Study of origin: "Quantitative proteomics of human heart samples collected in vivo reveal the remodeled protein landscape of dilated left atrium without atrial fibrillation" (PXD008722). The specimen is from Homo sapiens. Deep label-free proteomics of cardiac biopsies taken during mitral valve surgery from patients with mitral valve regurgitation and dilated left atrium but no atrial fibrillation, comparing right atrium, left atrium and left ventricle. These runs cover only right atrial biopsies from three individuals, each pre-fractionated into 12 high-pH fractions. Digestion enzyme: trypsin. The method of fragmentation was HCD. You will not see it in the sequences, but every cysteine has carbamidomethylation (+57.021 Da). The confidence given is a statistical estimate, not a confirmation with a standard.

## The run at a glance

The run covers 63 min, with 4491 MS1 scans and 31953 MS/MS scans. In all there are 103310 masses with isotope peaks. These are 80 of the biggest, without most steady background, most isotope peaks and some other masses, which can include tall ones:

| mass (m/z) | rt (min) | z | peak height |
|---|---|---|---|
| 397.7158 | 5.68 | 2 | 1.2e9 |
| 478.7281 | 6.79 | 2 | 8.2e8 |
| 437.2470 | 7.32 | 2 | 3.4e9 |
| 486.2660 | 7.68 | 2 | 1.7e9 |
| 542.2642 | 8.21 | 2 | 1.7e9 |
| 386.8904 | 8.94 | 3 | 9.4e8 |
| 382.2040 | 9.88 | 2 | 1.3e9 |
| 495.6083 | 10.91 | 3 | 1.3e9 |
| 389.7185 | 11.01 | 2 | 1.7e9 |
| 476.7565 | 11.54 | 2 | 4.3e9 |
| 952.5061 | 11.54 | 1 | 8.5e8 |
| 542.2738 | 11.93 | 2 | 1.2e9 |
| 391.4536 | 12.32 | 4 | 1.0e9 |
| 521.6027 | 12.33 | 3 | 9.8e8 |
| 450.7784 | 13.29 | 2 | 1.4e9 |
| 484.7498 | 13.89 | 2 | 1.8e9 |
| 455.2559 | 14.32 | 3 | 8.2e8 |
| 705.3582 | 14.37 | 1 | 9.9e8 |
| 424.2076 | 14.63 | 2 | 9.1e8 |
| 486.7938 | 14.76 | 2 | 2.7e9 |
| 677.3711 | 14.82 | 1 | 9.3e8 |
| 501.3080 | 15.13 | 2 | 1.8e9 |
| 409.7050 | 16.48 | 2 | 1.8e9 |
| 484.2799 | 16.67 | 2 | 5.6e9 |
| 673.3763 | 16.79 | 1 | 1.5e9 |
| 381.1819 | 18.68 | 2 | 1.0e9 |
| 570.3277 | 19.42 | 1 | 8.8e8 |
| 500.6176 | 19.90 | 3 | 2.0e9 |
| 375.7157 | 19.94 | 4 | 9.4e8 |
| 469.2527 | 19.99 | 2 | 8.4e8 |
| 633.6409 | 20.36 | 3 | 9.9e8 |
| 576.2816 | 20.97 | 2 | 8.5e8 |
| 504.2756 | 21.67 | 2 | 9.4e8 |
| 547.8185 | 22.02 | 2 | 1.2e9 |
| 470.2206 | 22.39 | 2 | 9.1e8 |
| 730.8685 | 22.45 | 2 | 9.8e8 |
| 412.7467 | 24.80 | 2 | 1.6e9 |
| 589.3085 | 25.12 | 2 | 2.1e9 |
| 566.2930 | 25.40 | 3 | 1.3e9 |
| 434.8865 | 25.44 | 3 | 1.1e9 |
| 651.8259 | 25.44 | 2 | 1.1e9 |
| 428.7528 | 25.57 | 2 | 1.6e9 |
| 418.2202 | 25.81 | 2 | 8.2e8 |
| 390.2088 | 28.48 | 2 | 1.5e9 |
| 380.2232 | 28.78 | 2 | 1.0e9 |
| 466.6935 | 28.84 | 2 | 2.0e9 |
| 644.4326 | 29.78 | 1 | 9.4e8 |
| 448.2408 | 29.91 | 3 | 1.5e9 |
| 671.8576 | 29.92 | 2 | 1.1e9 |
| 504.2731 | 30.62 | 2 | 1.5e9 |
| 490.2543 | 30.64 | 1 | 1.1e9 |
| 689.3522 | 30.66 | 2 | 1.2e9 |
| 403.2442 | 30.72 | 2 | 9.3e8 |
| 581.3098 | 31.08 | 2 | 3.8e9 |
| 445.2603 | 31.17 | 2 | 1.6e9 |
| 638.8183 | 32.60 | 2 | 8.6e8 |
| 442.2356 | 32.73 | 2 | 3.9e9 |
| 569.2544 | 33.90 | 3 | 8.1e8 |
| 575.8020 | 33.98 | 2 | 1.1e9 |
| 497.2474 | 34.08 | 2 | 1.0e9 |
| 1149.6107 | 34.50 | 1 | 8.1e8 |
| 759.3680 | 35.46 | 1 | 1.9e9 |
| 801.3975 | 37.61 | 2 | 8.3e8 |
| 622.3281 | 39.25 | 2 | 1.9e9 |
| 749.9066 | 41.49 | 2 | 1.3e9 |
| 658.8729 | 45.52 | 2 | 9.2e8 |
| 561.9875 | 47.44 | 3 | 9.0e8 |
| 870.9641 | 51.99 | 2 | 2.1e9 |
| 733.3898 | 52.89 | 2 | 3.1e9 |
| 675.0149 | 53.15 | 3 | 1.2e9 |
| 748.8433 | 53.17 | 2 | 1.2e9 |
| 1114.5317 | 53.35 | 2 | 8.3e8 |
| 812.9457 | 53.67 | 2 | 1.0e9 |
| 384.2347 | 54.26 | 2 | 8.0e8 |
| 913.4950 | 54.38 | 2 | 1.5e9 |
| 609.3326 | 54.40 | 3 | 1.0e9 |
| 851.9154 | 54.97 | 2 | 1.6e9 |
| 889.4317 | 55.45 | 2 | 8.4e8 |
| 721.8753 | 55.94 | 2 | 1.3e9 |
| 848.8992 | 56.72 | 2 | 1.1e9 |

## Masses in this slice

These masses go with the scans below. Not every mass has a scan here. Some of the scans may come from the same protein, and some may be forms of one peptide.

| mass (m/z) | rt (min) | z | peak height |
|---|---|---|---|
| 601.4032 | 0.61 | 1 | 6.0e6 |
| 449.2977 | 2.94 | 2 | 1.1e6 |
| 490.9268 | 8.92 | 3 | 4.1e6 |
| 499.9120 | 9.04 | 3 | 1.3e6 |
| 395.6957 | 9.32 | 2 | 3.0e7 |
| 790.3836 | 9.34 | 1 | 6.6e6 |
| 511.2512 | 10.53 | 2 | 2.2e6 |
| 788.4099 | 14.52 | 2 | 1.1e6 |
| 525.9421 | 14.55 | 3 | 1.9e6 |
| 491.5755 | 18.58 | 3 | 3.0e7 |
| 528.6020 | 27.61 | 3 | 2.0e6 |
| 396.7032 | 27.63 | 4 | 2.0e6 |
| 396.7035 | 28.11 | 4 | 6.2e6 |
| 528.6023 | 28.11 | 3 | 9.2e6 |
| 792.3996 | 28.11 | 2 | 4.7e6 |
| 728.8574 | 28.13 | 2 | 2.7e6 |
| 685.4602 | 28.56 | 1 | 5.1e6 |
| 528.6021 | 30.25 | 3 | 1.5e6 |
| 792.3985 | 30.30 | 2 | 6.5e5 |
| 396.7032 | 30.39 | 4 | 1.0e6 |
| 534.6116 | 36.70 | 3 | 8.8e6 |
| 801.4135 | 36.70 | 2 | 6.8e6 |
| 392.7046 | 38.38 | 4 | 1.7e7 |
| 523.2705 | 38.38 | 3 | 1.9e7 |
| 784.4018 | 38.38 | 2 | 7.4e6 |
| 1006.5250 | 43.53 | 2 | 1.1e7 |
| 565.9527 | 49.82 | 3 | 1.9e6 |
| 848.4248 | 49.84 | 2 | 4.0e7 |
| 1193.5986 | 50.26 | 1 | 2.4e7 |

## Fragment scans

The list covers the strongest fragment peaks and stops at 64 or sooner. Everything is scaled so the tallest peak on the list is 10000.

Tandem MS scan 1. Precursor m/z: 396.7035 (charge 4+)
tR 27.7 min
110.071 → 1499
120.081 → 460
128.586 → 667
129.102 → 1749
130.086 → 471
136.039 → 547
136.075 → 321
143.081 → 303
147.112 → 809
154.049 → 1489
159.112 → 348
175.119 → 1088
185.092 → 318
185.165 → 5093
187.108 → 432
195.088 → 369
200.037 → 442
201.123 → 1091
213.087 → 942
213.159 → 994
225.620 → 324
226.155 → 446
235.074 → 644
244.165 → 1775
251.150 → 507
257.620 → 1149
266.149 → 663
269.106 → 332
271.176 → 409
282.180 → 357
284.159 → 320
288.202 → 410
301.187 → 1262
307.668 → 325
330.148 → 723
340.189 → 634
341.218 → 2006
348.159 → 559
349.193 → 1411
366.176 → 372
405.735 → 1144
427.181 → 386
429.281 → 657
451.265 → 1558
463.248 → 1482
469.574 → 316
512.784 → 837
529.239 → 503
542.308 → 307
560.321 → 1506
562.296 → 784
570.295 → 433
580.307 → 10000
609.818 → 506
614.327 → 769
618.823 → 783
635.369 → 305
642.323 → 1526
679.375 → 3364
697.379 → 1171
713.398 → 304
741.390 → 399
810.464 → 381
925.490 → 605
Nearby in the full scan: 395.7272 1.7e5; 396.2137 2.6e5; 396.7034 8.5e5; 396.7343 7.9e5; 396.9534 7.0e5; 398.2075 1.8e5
Explained peaks:
147.112	y1
244.165	y2
301.187	y3
429.281	y4
560.321	y5
697.379	y6
349.193	y6++
810.464	y7
405.735	y7++
925.490	y8
463.248	y8++
512.784	y9++
570.295	y10++
618.823	y11++
201.123	b2
348.159	b3
129.102	y1-H2O
130.086	y1-NH3
226.155	y2-H2O
284.159	y3-NH3
609.818	y11-H2O++
330.148	b3-H2O
366.176	DLH internal
427.181	PDVD internal
110.071	H immonium
Interpretation: ISM[Oxidation]PDVDLHMKGPK
ID confidence: 99%
Close rivals: none close

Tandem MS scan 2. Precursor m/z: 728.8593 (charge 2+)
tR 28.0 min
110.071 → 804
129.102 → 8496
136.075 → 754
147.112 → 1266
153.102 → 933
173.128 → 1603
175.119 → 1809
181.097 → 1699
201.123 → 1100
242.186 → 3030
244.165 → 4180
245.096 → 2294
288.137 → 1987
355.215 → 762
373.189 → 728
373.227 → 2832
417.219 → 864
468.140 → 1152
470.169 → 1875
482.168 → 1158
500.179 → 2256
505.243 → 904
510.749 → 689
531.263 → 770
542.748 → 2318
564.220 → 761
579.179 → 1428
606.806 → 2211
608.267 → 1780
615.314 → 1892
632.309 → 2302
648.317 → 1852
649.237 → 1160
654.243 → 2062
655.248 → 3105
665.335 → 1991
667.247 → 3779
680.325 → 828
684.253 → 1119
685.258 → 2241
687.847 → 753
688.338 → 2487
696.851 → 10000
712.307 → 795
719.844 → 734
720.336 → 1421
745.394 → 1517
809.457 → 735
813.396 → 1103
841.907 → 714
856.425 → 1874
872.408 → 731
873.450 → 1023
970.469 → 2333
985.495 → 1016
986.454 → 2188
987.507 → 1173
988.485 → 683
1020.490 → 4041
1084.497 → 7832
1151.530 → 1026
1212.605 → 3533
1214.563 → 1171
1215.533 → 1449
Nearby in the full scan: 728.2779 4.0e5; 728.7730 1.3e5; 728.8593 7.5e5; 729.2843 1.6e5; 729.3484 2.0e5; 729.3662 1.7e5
Explained peaks:
147.112	y1
244.165	y2
505.243	y4
872.408	y7
1084.497	y9
542.748	y9++
1215.533	y10
608.267	y10++
242.186	b2
373.227	b3
129.102	y1-H2O
373.189	y3-H2O
1020.490	y9-CH4SO
510.749	y9-CH4SO++
1151.530	y10-CH4SO
355.215	b3-H2O
110.071	H immonium
Interpretation: LKMPDMHVNM[Oxidation]PK
ID confidence: 98%
Close rivals: none close

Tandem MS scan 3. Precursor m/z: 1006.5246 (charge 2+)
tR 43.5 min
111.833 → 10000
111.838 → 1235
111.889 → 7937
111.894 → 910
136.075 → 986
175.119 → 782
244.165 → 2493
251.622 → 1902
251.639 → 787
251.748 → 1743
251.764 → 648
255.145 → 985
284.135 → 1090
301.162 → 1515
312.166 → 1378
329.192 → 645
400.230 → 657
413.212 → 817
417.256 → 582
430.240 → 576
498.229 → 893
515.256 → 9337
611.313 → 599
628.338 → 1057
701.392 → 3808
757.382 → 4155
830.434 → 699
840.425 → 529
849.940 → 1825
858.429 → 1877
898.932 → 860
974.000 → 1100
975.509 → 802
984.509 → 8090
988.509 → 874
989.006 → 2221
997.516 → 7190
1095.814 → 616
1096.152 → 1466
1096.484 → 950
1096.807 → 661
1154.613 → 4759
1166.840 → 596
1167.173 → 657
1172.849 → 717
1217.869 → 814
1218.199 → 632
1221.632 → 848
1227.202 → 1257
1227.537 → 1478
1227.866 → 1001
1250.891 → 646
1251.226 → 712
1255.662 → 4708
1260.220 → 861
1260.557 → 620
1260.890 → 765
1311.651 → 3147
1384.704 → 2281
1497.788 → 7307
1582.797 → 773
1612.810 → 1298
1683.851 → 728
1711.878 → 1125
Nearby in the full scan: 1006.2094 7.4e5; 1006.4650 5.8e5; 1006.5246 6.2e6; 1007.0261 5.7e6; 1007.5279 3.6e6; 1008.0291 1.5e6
Explained peaks:
175.119	y1
329.192	y3
430.240	y4
701.392	y7
830.434	y8
1154.613	y11
1255.662	y12
1384.704	y13
1497.788	y14
1612.810	y15
1711.878	y16
301.162	b3
400.230	b4
515.256	b5
628.338	b6
757.382	b7
858.429	b8
1311.651	b12
1582.797	b15
1683.851	b16
255.145	y2-NH3
312.166	y3-NH3
413.212	y4-NH3
284.135	b3-NH3
498.229	b5-NH3
611.313	b6-NH3
840.425	b8-H2O
997.516	p-H2O++
Interpretation: GSRVDIETPNLEGTLTGPR
ID confidence: 99%
Close rivals: none close

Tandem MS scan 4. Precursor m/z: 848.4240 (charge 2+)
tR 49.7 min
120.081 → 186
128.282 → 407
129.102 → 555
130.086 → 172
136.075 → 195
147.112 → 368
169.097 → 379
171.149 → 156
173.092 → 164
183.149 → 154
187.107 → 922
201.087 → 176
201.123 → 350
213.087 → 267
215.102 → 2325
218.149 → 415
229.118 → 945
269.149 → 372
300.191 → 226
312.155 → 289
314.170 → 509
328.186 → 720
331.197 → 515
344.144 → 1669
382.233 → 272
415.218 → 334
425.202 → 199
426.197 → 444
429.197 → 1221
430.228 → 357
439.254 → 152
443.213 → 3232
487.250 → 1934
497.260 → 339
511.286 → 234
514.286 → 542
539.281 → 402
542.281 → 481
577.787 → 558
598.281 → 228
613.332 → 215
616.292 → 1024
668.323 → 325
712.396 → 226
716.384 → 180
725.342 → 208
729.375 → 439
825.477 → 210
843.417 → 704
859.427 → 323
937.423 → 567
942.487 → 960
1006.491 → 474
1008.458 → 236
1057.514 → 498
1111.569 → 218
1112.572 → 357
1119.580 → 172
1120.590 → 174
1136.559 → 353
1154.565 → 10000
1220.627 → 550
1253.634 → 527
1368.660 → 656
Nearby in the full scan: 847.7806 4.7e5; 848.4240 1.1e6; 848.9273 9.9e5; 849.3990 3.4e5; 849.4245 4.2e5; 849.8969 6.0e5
Explained peaks:
147.112	y1
218.149	y2
430.228	y4
487.250	y5
616.292	y6
729.375	y7
843.417	y8
942.487	y9
1057.514	y10
1154.565	y11
577.787	y11++
1253.634	y12
1368.660	y13
215.102	b2
328.186	b3
443.213	b4
542.281	b5
129.102	y1-H2O
130.086	y1-NH3
201.123	y2-NH3
598.281	y6-H2O
1136.559	y11-H2O
425.202	b4-H2O
187.107	a2
300.191	a3
415.218	a4
514.286	a5
213.087	PD internal
229.118	DI internal
312.155	DVP internal
344.144	DID internal
426.197	PDVN internal
539.281	PDVNI internal
668.323	PDVNIE internal
Interpretation: VDIDVPDVNIEGPDAK
ID confidence: 95%
Close rivals: none close

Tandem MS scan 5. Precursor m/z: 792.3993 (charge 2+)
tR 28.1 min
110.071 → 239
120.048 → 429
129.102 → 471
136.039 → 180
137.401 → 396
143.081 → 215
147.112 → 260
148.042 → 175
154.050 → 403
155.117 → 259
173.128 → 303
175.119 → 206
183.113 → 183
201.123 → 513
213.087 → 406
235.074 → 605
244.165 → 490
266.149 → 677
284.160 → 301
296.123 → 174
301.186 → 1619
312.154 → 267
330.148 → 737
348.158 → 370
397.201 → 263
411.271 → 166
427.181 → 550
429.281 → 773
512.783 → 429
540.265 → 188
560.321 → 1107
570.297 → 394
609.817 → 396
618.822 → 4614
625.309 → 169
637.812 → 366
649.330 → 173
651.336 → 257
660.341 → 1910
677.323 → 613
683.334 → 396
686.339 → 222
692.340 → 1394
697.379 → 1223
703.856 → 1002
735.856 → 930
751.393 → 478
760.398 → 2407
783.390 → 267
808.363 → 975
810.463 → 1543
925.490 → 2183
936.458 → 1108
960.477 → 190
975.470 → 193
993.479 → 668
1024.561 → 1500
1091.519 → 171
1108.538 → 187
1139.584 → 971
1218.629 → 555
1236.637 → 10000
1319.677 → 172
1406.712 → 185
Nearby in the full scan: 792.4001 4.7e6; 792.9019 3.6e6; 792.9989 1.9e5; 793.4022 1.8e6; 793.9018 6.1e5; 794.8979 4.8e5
The same neutral mass as scan 1, at another charge and at about the same time. Shared peaks include that scan's y4, y5, y6, y7, y8, y9++, y10++ and y11++.
Explained peaks:
147.112	y1
244.165	y2
301.186	y3
429.281	y4
560.321	y5
697.379	y6
810.463	y7
925.490	y8
1024.561	y9
512.783	y9++
1139.584	y10
570.297	y10++
1236.637	y11
618.822	y11++
692.340	y12++
735.856	y13++
201.123	b2
348.158	b3
129.102	y1-H2O
284.160	y3-NH3
411.271	y4-H2O
1218.629	y11-H2O
609.817	y11-H2O++
1319.677	y12-CH4SO
660.341	y12-CH4SO++
683.334	y12-H2O++
1406.712	y13-CH4SO
703.856	y13-CH4SO++
183.113	b2-H2O
330.148	b3-H2O
960.477	b9-CH4SO
1091.519	b10-CH4SO
173.128	a2
760.398	p-CH4SO++
783.390	p-H2O++
213.087	PD internal
235.074	SM[Oxidation] internal
312.154	PDV internal
397.201	HMK internal
427.181	PDVD internal
540.265	PDVDL internal
677.323	PDVDLH internal
110.071	H immonium
Interpretation: ISM[Oxidation]PDVDLHMKGPK
ID confidence: 99%
Close rivals: none close

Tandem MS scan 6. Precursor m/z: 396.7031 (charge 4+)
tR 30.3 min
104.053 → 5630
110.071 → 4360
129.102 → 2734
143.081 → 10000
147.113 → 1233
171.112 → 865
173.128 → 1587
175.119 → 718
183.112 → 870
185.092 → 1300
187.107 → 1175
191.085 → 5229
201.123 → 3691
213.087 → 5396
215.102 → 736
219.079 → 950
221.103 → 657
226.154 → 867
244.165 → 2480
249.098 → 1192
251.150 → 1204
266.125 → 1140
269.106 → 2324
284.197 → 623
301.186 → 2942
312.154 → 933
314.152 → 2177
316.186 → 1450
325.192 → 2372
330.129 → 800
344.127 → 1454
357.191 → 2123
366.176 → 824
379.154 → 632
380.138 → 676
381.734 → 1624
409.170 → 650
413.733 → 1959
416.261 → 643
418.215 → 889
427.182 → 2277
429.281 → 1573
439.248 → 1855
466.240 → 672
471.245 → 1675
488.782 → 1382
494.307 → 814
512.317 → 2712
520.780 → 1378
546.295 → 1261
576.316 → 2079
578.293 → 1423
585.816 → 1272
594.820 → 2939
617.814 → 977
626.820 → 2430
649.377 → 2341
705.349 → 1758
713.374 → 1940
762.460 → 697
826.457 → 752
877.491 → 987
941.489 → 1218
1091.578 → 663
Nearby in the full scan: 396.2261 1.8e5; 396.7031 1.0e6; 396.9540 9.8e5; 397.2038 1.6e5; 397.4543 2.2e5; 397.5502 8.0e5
Same neutral mass as scan 5, in a different charge state, but 2 min later. A modification may sit on another residue here, which would move the fragments between the two sites. Shared peaks include that scan's b2, y1, y2, y3 and y4.
Explained peaks:
147.113	y1
244.165	y2
301.186	y3
429.281	y4
576.316	y5
713.374	y6
357.191	y6++
826.457	y7
413.733	y7++
941.489	y8
471.245	y8++
520.780	y9++
578.293	y10++
626.820	y11++
418.215	y11+++
201.123	b2
129.102	y1-H2O
226.154	y2-H2O
512.317	y5-CH4SO
649.377	y6-CH4SO
325.192	y6-CH4SO++
762.460	y7-CH4SO
381.734	y7-CH4SO++
877.491	y8-CH4SO
439.248	y8-CH4SO++
488.782	y9-CH4SO++
1091.578	y10-CH4SO
546.295	y10-CH4SO++
594.820	y11-CH4SO++
617.814	y11-H2O++
183.112	b2-H2O
314.152	b3-H2O
173.128	a2
312.154	PDV internal
330.129	DVD internal
344.127	MPD internal
366.176	DLH internal
427.182	PDVD internal
104.053	M immonium
110.071	H immonium
Interpretation: ISMPDVDLHM[Oxidation]KGPK
ID confidence: 99%
Close rivals: none close

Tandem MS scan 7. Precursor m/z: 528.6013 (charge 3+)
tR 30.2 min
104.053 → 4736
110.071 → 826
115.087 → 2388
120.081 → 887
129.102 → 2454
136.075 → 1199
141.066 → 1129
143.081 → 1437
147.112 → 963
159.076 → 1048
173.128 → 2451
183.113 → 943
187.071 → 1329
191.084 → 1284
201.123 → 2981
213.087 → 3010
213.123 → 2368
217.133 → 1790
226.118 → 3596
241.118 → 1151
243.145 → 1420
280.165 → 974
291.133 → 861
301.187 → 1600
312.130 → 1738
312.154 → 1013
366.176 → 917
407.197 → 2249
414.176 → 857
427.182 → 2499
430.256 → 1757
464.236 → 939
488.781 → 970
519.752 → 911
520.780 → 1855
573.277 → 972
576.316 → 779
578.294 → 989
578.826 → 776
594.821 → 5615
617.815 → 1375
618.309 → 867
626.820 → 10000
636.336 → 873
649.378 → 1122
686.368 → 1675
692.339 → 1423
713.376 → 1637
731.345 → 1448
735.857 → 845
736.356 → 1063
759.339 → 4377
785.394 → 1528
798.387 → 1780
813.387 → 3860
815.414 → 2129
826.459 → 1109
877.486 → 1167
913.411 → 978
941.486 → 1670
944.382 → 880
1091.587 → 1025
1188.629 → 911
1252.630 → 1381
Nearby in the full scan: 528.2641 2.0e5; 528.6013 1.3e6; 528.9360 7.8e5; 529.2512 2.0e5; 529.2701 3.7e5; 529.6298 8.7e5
The same neutral mass as scan 6, at another charge and at about the same time. The peaks in common include scan 6's y3, y5, y6, y7, y8, y9++, y10++ and y11++.
Explained peaks:
147.112	y1
301.187	y3
576.316	y5
713.376	y6
826.459	y7
941.486	y8
520.780	y9++
578.294	y10++
1252.630	y11
626.820	y11++
692.339	y12++
735.857	y13++
201.123	b2
129.102	y1-H2O
649.378	y6-CH4SO
877.486	y8-CH4SO
488.781	y9-CH4SO++
1091.587	y10-CH4SO
1188.629	y11-CH4SO
594.821	y11-CH4SO++
617.815	y11-H2O++
618.309	y11-NH3++
183.113	b2-H2O
173.128	a2
312.154	PDV internal
366.176	DLH internal
427.182	PDVD internal
104.053	M immonium
110.071	H immonium
736.356	y13++ M+1
Interpretation: ISMPDVDLHM[Oxidation]KGPK
ID confidence: 99%
Close rivals: none close

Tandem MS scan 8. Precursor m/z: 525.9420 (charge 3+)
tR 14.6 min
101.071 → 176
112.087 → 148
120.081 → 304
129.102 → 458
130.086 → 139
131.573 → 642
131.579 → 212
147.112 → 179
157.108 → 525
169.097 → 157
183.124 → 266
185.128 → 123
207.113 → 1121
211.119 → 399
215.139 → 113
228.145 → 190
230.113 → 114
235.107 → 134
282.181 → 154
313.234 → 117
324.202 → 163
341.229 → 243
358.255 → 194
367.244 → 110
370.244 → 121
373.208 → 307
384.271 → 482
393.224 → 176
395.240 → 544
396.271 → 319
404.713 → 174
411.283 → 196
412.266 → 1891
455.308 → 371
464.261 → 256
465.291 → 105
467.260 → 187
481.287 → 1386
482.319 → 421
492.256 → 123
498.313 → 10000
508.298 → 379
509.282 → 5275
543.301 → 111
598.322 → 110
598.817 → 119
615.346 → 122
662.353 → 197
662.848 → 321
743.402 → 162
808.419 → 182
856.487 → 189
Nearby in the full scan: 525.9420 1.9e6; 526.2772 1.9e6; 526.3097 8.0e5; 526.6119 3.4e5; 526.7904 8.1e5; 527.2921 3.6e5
Explained peaks:
147.112	y1
373.208	y3
615.346	y5
743.402	y6
856.487	y7
543.301	y9++
235.107	b2
129.102	y1-H2O
130.086	y1-NH3
598.322	y5-NH3
598.817	y10-NH3++
662.353	y11-H2O++
662.848	y11-NH3++
207.113	a2
101.071	Q immonium
120.081	F immonium
Interpretation: SFQQTQIQNKPEK
ID confidence: 90%
Close rivals: none close

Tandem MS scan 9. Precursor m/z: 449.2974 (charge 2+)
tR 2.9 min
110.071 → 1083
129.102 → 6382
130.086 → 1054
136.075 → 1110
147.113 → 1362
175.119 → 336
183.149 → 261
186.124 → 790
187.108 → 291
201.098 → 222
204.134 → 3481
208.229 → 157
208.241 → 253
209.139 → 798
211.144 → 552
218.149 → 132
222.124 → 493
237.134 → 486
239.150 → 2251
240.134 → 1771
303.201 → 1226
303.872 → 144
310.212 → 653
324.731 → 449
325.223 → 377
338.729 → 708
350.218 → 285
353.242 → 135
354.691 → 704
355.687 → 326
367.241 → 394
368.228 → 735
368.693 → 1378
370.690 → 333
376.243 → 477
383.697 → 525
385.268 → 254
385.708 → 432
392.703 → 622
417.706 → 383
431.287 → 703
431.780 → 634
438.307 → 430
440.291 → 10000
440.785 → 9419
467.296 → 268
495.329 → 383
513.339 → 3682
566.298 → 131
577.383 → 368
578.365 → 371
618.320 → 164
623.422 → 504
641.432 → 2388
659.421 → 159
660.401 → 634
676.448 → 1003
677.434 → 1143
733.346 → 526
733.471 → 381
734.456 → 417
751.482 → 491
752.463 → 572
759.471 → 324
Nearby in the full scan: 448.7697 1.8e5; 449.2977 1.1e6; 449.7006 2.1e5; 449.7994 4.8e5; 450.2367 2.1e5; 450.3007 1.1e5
Explained peaks:
147.113	y1
204.134	y2
303.201	y3
513.339	y5
641.432	y6
385.268	y7++
751.482	b7
376.243	b7++
129.102	y1-H2O
130.086	y1-NH3
186.124	y2-H2O
187.108	y2-NH3
239.150	b2-H2O
240.134	b2-NH3
367.241	b3-H2O
368.228	b3-NH3
577.383	b5-H2O
578.365	b5-NH3
676.448	b6-H2O
677.434	b6-NH3
338.729	b6-H2O++
733.471	b7-H2O
734.456	b7-NH3
440.291	p-H2O++
440.785	p-NH3++
183.149	PL-CO internal
211.144	PL internal
310.212	PLV internal
438.307	KPLV internal
Interpretation: QKKPLVGK
ID confidence: 99%
Close rivals: none close

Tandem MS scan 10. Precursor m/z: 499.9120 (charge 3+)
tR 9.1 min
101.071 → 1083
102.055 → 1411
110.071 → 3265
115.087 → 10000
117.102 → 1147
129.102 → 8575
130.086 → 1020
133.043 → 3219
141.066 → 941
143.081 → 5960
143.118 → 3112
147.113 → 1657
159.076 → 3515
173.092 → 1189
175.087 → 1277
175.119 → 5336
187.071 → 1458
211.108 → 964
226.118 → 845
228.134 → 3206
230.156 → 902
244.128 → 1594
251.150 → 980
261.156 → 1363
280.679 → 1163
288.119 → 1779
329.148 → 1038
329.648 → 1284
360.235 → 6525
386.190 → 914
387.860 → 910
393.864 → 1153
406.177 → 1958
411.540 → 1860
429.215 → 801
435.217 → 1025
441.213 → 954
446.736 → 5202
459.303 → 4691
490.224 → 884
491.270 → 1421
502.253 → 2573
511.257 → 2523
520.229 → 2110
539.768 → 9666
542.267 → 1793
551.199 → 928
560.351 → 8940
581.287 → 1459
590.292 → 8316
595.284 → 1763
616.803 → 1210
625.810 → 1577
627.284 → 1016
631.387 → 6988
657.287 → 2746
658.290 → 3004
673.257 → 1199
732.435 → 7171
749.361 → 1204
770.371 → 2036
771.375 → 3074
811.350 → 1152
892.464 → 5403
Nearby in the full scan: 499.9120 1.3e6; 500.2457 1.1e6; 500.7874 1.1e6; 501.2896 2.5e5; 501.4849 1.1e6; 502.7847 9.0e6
Explained peaks: none made
Interpretation: unidentified

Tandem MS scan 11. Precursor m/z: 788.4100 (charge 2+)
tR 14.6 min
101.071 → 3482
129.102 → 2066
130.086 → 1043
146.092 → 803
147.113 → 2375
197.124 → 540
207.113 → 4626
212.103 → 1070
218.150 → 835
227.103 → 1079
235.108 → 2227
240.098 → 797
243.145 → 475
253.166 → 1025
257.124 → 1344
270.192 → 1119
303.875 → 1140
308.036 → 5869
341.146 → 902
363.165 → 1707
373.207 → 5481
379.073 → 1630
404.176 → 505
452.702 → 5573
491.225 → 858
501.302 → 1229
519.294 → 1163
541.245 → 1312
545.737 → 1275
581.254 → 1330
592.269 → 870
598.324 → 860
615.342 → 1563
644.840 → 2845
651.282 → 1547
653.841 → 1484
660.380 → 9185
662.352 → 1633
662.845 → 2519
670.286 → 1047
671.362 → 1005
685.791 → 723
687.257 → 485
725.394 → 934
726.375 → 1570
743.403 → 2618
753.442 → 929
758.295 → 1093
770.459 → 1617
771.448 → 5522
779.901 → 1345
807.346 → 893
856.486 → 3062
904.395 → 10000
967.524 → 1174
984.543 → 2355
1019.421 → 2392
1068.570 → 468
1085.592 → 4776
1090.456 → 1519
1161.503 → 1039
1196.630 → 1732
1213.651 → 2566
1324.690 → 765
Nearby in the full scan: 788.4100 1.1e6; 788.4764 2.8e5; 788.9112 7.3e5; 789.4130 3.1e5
The same neutral mass as scan 8, in a different charge state and at about the same time. Shared peaks include that scan's b2, y1, y3, y5, y6 and y7.
Explained peaks:
147.113	y1
373.207	y3
501.302	y4
615.342	y5
743.403	y6
856.486	y7
984.543	y8
1085.592	y9
1213.651	y10
671.362	y11++
235.108	b2
363.165	b3
491.225	b4
592.269	b5
129.102	y1-H2O
130.086	y1-NH3
598.324	y5-NH3
725.394	y6-H2O
726.375	y6-NH3
967.524	y8-NH3
1068.570	y9-NH3
1196.630	y10-NH3
1324.690	y11-NH3
662.352	y11-H2O++
662.845	y11-NH3++
207.113	a2
779.901	p-NH3++
101.071	Q immonium
Interpretation: SFQQTQIQNKPEK
ID confidence: 99%
Close rivals: none close

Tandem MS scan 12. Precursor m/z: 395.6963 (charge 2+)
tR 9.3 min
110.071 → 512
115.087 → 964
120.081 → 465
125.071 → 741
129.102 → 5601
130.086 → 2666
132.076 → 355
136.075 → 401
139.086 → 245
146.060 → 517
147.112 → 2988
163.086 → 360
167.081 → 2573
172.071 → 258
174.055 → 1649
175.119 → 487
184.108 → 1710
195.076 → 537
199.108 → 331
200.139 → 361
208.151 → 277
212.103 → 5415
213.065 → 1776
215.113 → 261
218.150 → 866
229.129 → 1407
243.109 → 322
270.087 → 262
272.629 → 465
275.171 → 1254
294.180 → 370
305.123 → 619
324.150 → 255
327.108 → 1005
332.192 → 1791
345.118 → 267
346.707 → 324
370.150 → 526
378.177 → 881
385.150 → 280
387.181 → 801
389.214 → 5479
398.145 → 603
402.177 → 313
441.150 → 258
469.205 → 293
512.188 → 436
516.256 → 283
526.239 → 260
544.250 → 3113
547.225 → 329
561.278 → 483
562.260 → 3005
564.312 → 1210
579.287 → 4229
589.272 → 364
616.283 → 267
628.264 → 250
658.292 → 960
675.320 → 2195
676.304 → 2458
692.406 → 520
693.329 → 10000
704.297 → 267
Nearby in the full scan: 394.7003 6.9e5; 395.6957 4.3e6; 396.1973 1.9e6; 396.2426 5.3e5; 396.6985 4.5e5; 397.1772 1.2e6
Explained peaks:
147.112	y1
218.150	y2
275.171	y3
332.192	y4
389.214	y5
579.287	y6
693.329	y7
212.103	b2
402.177	b3
129.102	y1-H2O
130.086	y1-NH3
200.139	y2-H2O
562.260	y6-NH3
676.304	y7-NH3
195.076	b2-NH3
385.150	b3-NH3
184.108	a2
387.181	p-NH3++
172.071	GGG internal
243.109	GGGA internal
305.123	NW[Trp->Kynurenin] internal
Interpretation: PNW[Trp->Kynurenin]GGGAK
ID confidence: 90%
Close rivals: none close

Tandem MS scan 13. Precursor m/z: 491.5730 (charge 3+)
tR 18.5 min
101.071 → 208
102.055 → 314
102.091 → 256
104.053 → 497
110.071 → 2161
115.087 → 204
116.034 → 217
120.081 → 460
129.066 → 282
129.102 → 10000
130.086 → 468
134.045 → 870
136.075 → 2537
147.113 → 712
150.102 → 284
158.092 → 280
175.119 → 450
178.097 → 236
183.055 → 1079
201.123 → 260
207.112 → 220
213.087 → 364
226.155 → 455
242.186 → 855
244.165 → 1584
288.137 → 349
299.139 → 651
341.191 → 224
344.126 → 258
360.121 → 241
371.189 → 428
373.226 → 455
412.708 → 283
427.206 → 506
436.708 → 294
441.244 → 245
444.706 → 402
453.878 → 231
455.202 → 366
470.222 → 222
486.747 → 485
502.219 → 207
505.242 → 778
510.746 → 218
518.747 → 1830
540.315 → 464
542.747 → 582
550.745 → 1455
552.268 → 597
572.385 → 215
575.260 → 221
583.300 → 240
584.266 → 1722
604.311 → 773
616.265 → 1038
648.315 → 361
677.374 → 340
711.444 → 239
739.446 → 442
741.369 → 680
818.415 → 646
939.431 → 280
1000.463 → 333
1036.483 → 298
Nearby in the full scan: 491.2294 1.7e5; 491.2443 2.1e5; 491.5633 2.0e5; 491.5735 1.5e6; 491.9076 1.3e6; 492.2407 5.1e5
Against scan 2, this peptide measures about 15.99 Da heavier. The peaks in common include scan 2's b2, b3, y1, y2 and y4. Moved by the same mass, divided by the ion's charge: scan 2's y9++ to 550.745, y10++ to 616.265.
Explained peaks:
147.113	y1
244.165	y2
505.242	y4
604.311	y5
741.369	y6
371.189	y6++
444.706	y7++
502.219	y8++
550.745	y9++
616.265	y10++
453.878	y11+++
242.186	b2
373.226	b3
129.102	y1-H2O
130.086	y1-NH3
226.155	y2-H2O
441.244	y4-CH4SO
540.315	y5-CH4SO
677.374	y6-CH4SO
412.708	y7-CH4SO++
939.431	y8-CH4SO
470.222	y8-CH4SO++
1036.483	y9-CH4SO
518.747	y9-CH4SO++
584.266	y10-CH4SO++
344.126	MPD internal
360.121	PDM[Oxidation] internal
104.053	M immonium
110.071	H immonium
Interpretation: LKMPDM[Oxidation]HVNM[Oxidation]PK
ID confidence: 99%
Close rivals: none close

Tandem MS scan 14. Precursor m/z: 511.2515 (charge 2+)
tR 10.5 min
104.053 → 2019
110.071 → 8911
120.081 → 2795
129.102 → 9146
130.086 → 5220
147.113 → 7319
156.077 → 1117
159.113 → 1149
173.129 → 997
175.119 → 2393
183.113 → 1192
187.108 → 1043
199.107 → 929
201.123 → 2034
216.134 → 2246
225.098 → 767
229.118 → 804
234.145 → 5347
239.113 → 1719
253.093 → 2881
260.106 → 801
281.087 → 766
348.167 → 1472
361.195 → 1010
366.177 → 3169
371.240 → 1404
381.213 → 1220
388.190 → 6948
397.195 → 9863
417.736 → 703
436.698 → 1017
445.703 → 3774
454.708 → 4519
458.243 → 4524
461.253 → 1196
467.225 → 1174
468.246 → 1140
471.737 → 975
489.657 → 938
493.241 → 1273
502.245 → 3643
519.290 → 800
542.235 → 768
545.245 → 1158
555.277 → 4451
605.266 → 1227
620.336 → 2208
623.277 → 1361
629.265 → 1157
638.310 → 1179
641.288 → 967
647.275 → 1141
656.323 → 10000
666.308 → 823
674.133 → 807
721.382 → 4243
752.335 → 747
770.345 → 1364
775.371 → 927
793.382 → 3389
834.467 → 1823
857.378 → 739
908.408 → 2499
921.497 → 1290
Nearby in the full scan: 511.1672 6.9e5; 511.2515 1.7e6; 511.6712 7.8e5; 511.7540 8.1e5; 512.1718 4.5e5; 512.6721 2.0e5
Explained peaks:
147.113	y1
234.145	y2
381.213	y3
468.246	y4
555.277	y5
656.323	y6
793.382	y7
397.195	y7++
908.408	y8
454.708	y8++
229.118	b2
366.177	b3
467.225	b4
641.288	b6
129.102	y1-H2O
130.086	y1-NH3
216.134	y2-H2O
638.310	y6-H2O
775.371	y7-H2O
388.190	y7-H2O++
445.703	y8-H2O++
348.167	b3-H2O
623.277	b6-H2O
770.345	b7-H2O
857.378	b8-H2O
201.123	a2
502.245	p-H2O++
225.098	DH-CO internal
239.113	HT internal
253.093	DH internal
110.071	H immonium
120.081	F immonium
Interpretation: LDHTSSFSK
ID confidence: 99%
Close rivals: none close

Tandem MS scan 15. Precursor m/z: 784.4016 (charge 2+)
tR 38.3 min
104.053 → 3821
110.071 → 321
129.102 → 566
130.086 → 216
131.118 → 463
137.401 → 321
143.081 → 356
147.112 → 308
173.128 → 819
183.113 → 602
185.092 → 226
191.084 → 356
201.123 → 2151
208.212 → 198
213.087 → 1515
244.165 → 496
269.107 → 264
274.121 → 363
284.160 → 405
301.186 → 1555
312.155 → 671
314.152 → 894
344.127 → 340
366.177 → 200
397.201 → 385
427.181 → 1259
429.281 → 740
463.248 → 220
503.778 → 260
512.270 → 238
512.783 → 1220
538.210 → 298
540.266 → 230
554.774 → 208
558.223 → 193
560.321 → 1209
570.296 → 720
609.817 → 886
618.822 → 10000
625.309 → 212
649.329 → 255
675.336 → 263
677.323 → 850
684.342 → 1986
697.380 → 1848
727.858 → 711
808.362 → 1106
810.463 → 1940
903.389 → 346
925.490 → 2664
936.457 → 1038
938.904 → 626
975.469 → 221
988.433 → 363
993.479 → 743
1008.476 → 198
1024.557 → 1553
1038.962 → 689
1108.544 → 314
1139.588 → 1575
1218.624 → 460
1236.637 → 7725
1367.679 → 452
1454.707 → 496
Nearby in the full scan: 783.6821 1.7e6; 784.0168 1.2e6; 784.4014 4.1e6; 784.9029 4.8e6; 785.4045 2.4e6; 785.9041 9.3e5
Compared with scan 7, the neutral mass is about 15.99 Da lighter. Shared peaks include scan 7's b2, y1 and y3. Moved by the same mass, divided by the ion's charge: that scan's y5 to 560.321, y6 to 697.380, y7 to 810.463, y8 to 925.490, y9++ to 512.783.
Explained peaks:
147.112	y1
244.165	y2
301.186	y3
429.281	y4
560.321	y5
697.380	y6
810.463	y7
925.490	y8
463.248	y8++
1024.557	y9
512.783	y9++
1139.588	y10
570.296	y10++
1236.637	y11
618.822	y11++
1367.679	y12
684.342	y12++
1454.707	y13
727.858	y13++
201.123	b2
1008.476	b9
129.102	y1-H2O
130.086	y1-NH3
284.160	y3-NH3
503.778	y9-H2O++
1218.624	y11-H2O
609.817	y11-H2O++
675.336	y12-H2O++
183.113	b2-H2O
314.152	b3-H2O
173.128	a2
185.092	PD-CO internal
213.087	PD internal
269.107	HM internal
312.155	PDV internal
344.127	MPD internal
366.177	DLH internal
397.201	HMK internal
427.181	PDVD internal
540.266	PDVDL internal
677.323	PDVDLH internal
104.053	M immonium
110.071	H immonium
Interpretation: ISMPDVDLHMKGPK
ID confidence: 99%
Close rivals: none close

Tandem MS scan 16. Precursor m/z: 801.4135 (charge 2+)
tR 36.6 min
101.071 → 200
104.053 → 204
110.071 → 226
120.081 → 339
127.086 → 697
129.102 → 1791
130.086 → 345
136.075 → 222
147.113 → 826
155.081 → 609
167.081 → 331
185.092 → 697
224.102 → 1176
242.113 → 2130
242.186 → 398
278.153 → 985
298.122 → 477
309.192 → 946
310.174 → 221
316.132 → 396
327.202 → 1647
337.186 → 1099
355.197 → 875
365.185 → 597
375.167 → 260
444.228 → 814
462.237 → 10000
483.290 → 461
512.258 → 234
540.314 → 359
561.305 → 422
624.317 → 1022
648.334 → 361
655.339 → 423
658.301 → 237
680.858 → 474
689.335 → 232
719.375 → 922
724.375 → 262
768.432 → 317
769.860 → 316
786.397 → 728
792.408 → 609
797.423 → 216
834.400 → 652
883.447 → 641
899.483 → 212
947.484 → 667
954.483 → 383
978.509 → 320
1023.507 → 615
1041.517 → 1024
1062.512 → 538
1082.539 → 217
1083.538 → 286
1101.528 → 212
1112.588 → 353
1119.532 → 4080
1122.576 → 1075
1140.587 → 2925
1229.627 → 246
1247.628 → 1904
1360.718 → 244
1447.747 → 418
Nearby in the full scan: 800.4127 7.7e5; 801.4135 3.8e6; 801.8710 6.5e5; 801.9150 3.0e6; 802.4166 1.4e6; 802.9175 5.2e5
Explained peaks:
147.113	y1
278.153	y2
365.185	y3
462.237	y4
561.305	y5
648.334	y6
719.375	y7
834.400	y8
947.484	y9
1062.512	y10
1119.532	y11
1247.628	y12
624.317	y12++
1360.718	y13
680.858	y13++
1447.747	y14
724.375	y14++
155.081	b2
242.113	b3
355.197	b4
483.290	b5
540.314	b6
655.339	b7
883.447	b9
954.483	b10
1041.517	b11
1140.587	b12
129.102	y1-H2O
130.086	y1-NH3
444.228	y4-H2O
1101.528	y11-H2O
1229.627	y12-H2O
224.102	b3-H2O
337.186	b4-H2O
1023.507	b11-H2O
512.258	b11-H2O++
1122.576	b12-H2O
127.086	a2
327.202	a4
1112.588	a12
792.408	p-H2O++
167.081	PS-H2O internal
185.092	PS internal
242.186	LK internal
298.122	PSM-H2O internal
316.132	PSM internal
104.053	M immonium
Interpretation: GPSLKGDLDASVPSMK
ID confidence: 99%
Close rivals: none close

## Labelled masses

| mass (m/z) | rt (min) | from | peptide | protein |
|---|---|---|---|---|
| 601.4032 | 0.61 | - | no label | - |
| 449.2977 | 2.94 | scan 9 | QKKPLVGK | RPL4 |
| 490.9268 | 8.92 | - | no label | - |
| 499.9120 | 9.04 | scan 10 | no label | - |
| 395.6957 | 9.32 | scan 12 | PNW[Trp->Kynurenin]GGGAK | CSRP3 |
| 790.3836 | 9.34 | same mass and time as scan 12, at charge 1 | PNW[Trp->Kynurenin]GGGAK | CSRP3 |
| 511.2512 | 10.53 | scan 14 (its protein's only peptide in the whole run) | LDHTSSFSK | SSH1 (rests on one peptide) |
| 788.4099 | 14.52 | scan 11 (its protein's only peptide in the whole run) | SFQQTQIQNKPEK | PPP2R3A (rests on one peptide) |
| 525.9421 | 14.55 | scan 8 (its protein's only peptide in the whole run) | SFQQTQIQNKPEK | PPP2R3A (rests on one peptide) |
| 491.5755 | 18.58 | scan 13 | LKMPDM[Oxidation]HVNM[Oxidation]PK | AHNAK |
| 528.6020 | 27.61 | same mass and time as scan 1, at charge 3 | ISM[Oxidation]PDVDLHMKGPK | AHNAK |
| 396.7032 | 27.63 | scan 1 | ISM[Oxidation]PDVDLHMKGPK | AHNAK |
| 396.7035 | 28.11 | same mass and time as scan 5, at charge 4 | ISM[Oxidation]PDVDLHMKGPK | AHNAK |
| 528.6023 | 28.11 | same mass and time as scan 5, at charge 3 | ISM[Oxidation]PDVDLHMKGPK | AHNAK |
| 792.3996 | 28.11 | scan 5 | ISM[Oxidation]PDVDLHMKGPK | AHNAK |
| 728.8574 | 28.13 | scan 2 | LKMPDMHVNM[Oxidation]PK | AHNAK |
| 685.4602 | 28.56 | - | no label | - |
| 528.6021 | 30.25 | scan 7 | ISMPDVDLHM[Oxidation]KGPK | AHNAK |
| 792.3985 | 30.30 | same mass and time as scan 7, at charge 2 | ISMPDVDLHM[Oxidation]KGPK | AHNAK |
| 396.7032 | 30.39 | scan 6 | ISMPDVDLHM[Oxidation]KGPK | AHNAK |
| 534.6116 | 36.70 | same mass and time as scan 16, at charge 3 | GPSLKGDLDASVPSMK | AHNAK |
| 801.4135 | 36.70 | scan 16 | GPSLKGDLDASVPSMK | AHNAK |
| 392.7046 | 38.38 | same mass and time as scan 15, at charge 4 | ISMPDVDLHMKGPK | AHNAK |
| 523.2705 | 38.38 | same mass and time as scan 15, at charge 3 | ISMPDVDLHMKGPK | AHNAK |
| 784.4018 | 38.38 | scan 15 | ISMPDVDLHMKGPK | AHNAK |
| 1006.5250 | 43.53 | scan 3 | GSRVDIETPNLEGTLTGPR | AHNAK |
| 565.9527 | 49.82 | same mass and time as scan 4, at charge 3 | VDIDVPDVNIEGPDAK | AHNAK |
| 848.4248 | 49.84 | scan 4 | VDIDVPDVNIEGPDAK | AHNAK |
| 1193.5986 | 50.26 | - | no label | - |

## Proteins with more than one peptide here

- Scans 1, 2, 3, 4, 5, 6, 7, 13, 15 and 16: 5 peptides of Neuroblast differentiation-associated protein AHNAK (AHNAK, Q09666). These scans cover residues 538-556, 946-959, 3281-3292, 4224-4239 and 5308-5323 of its 5890 residues.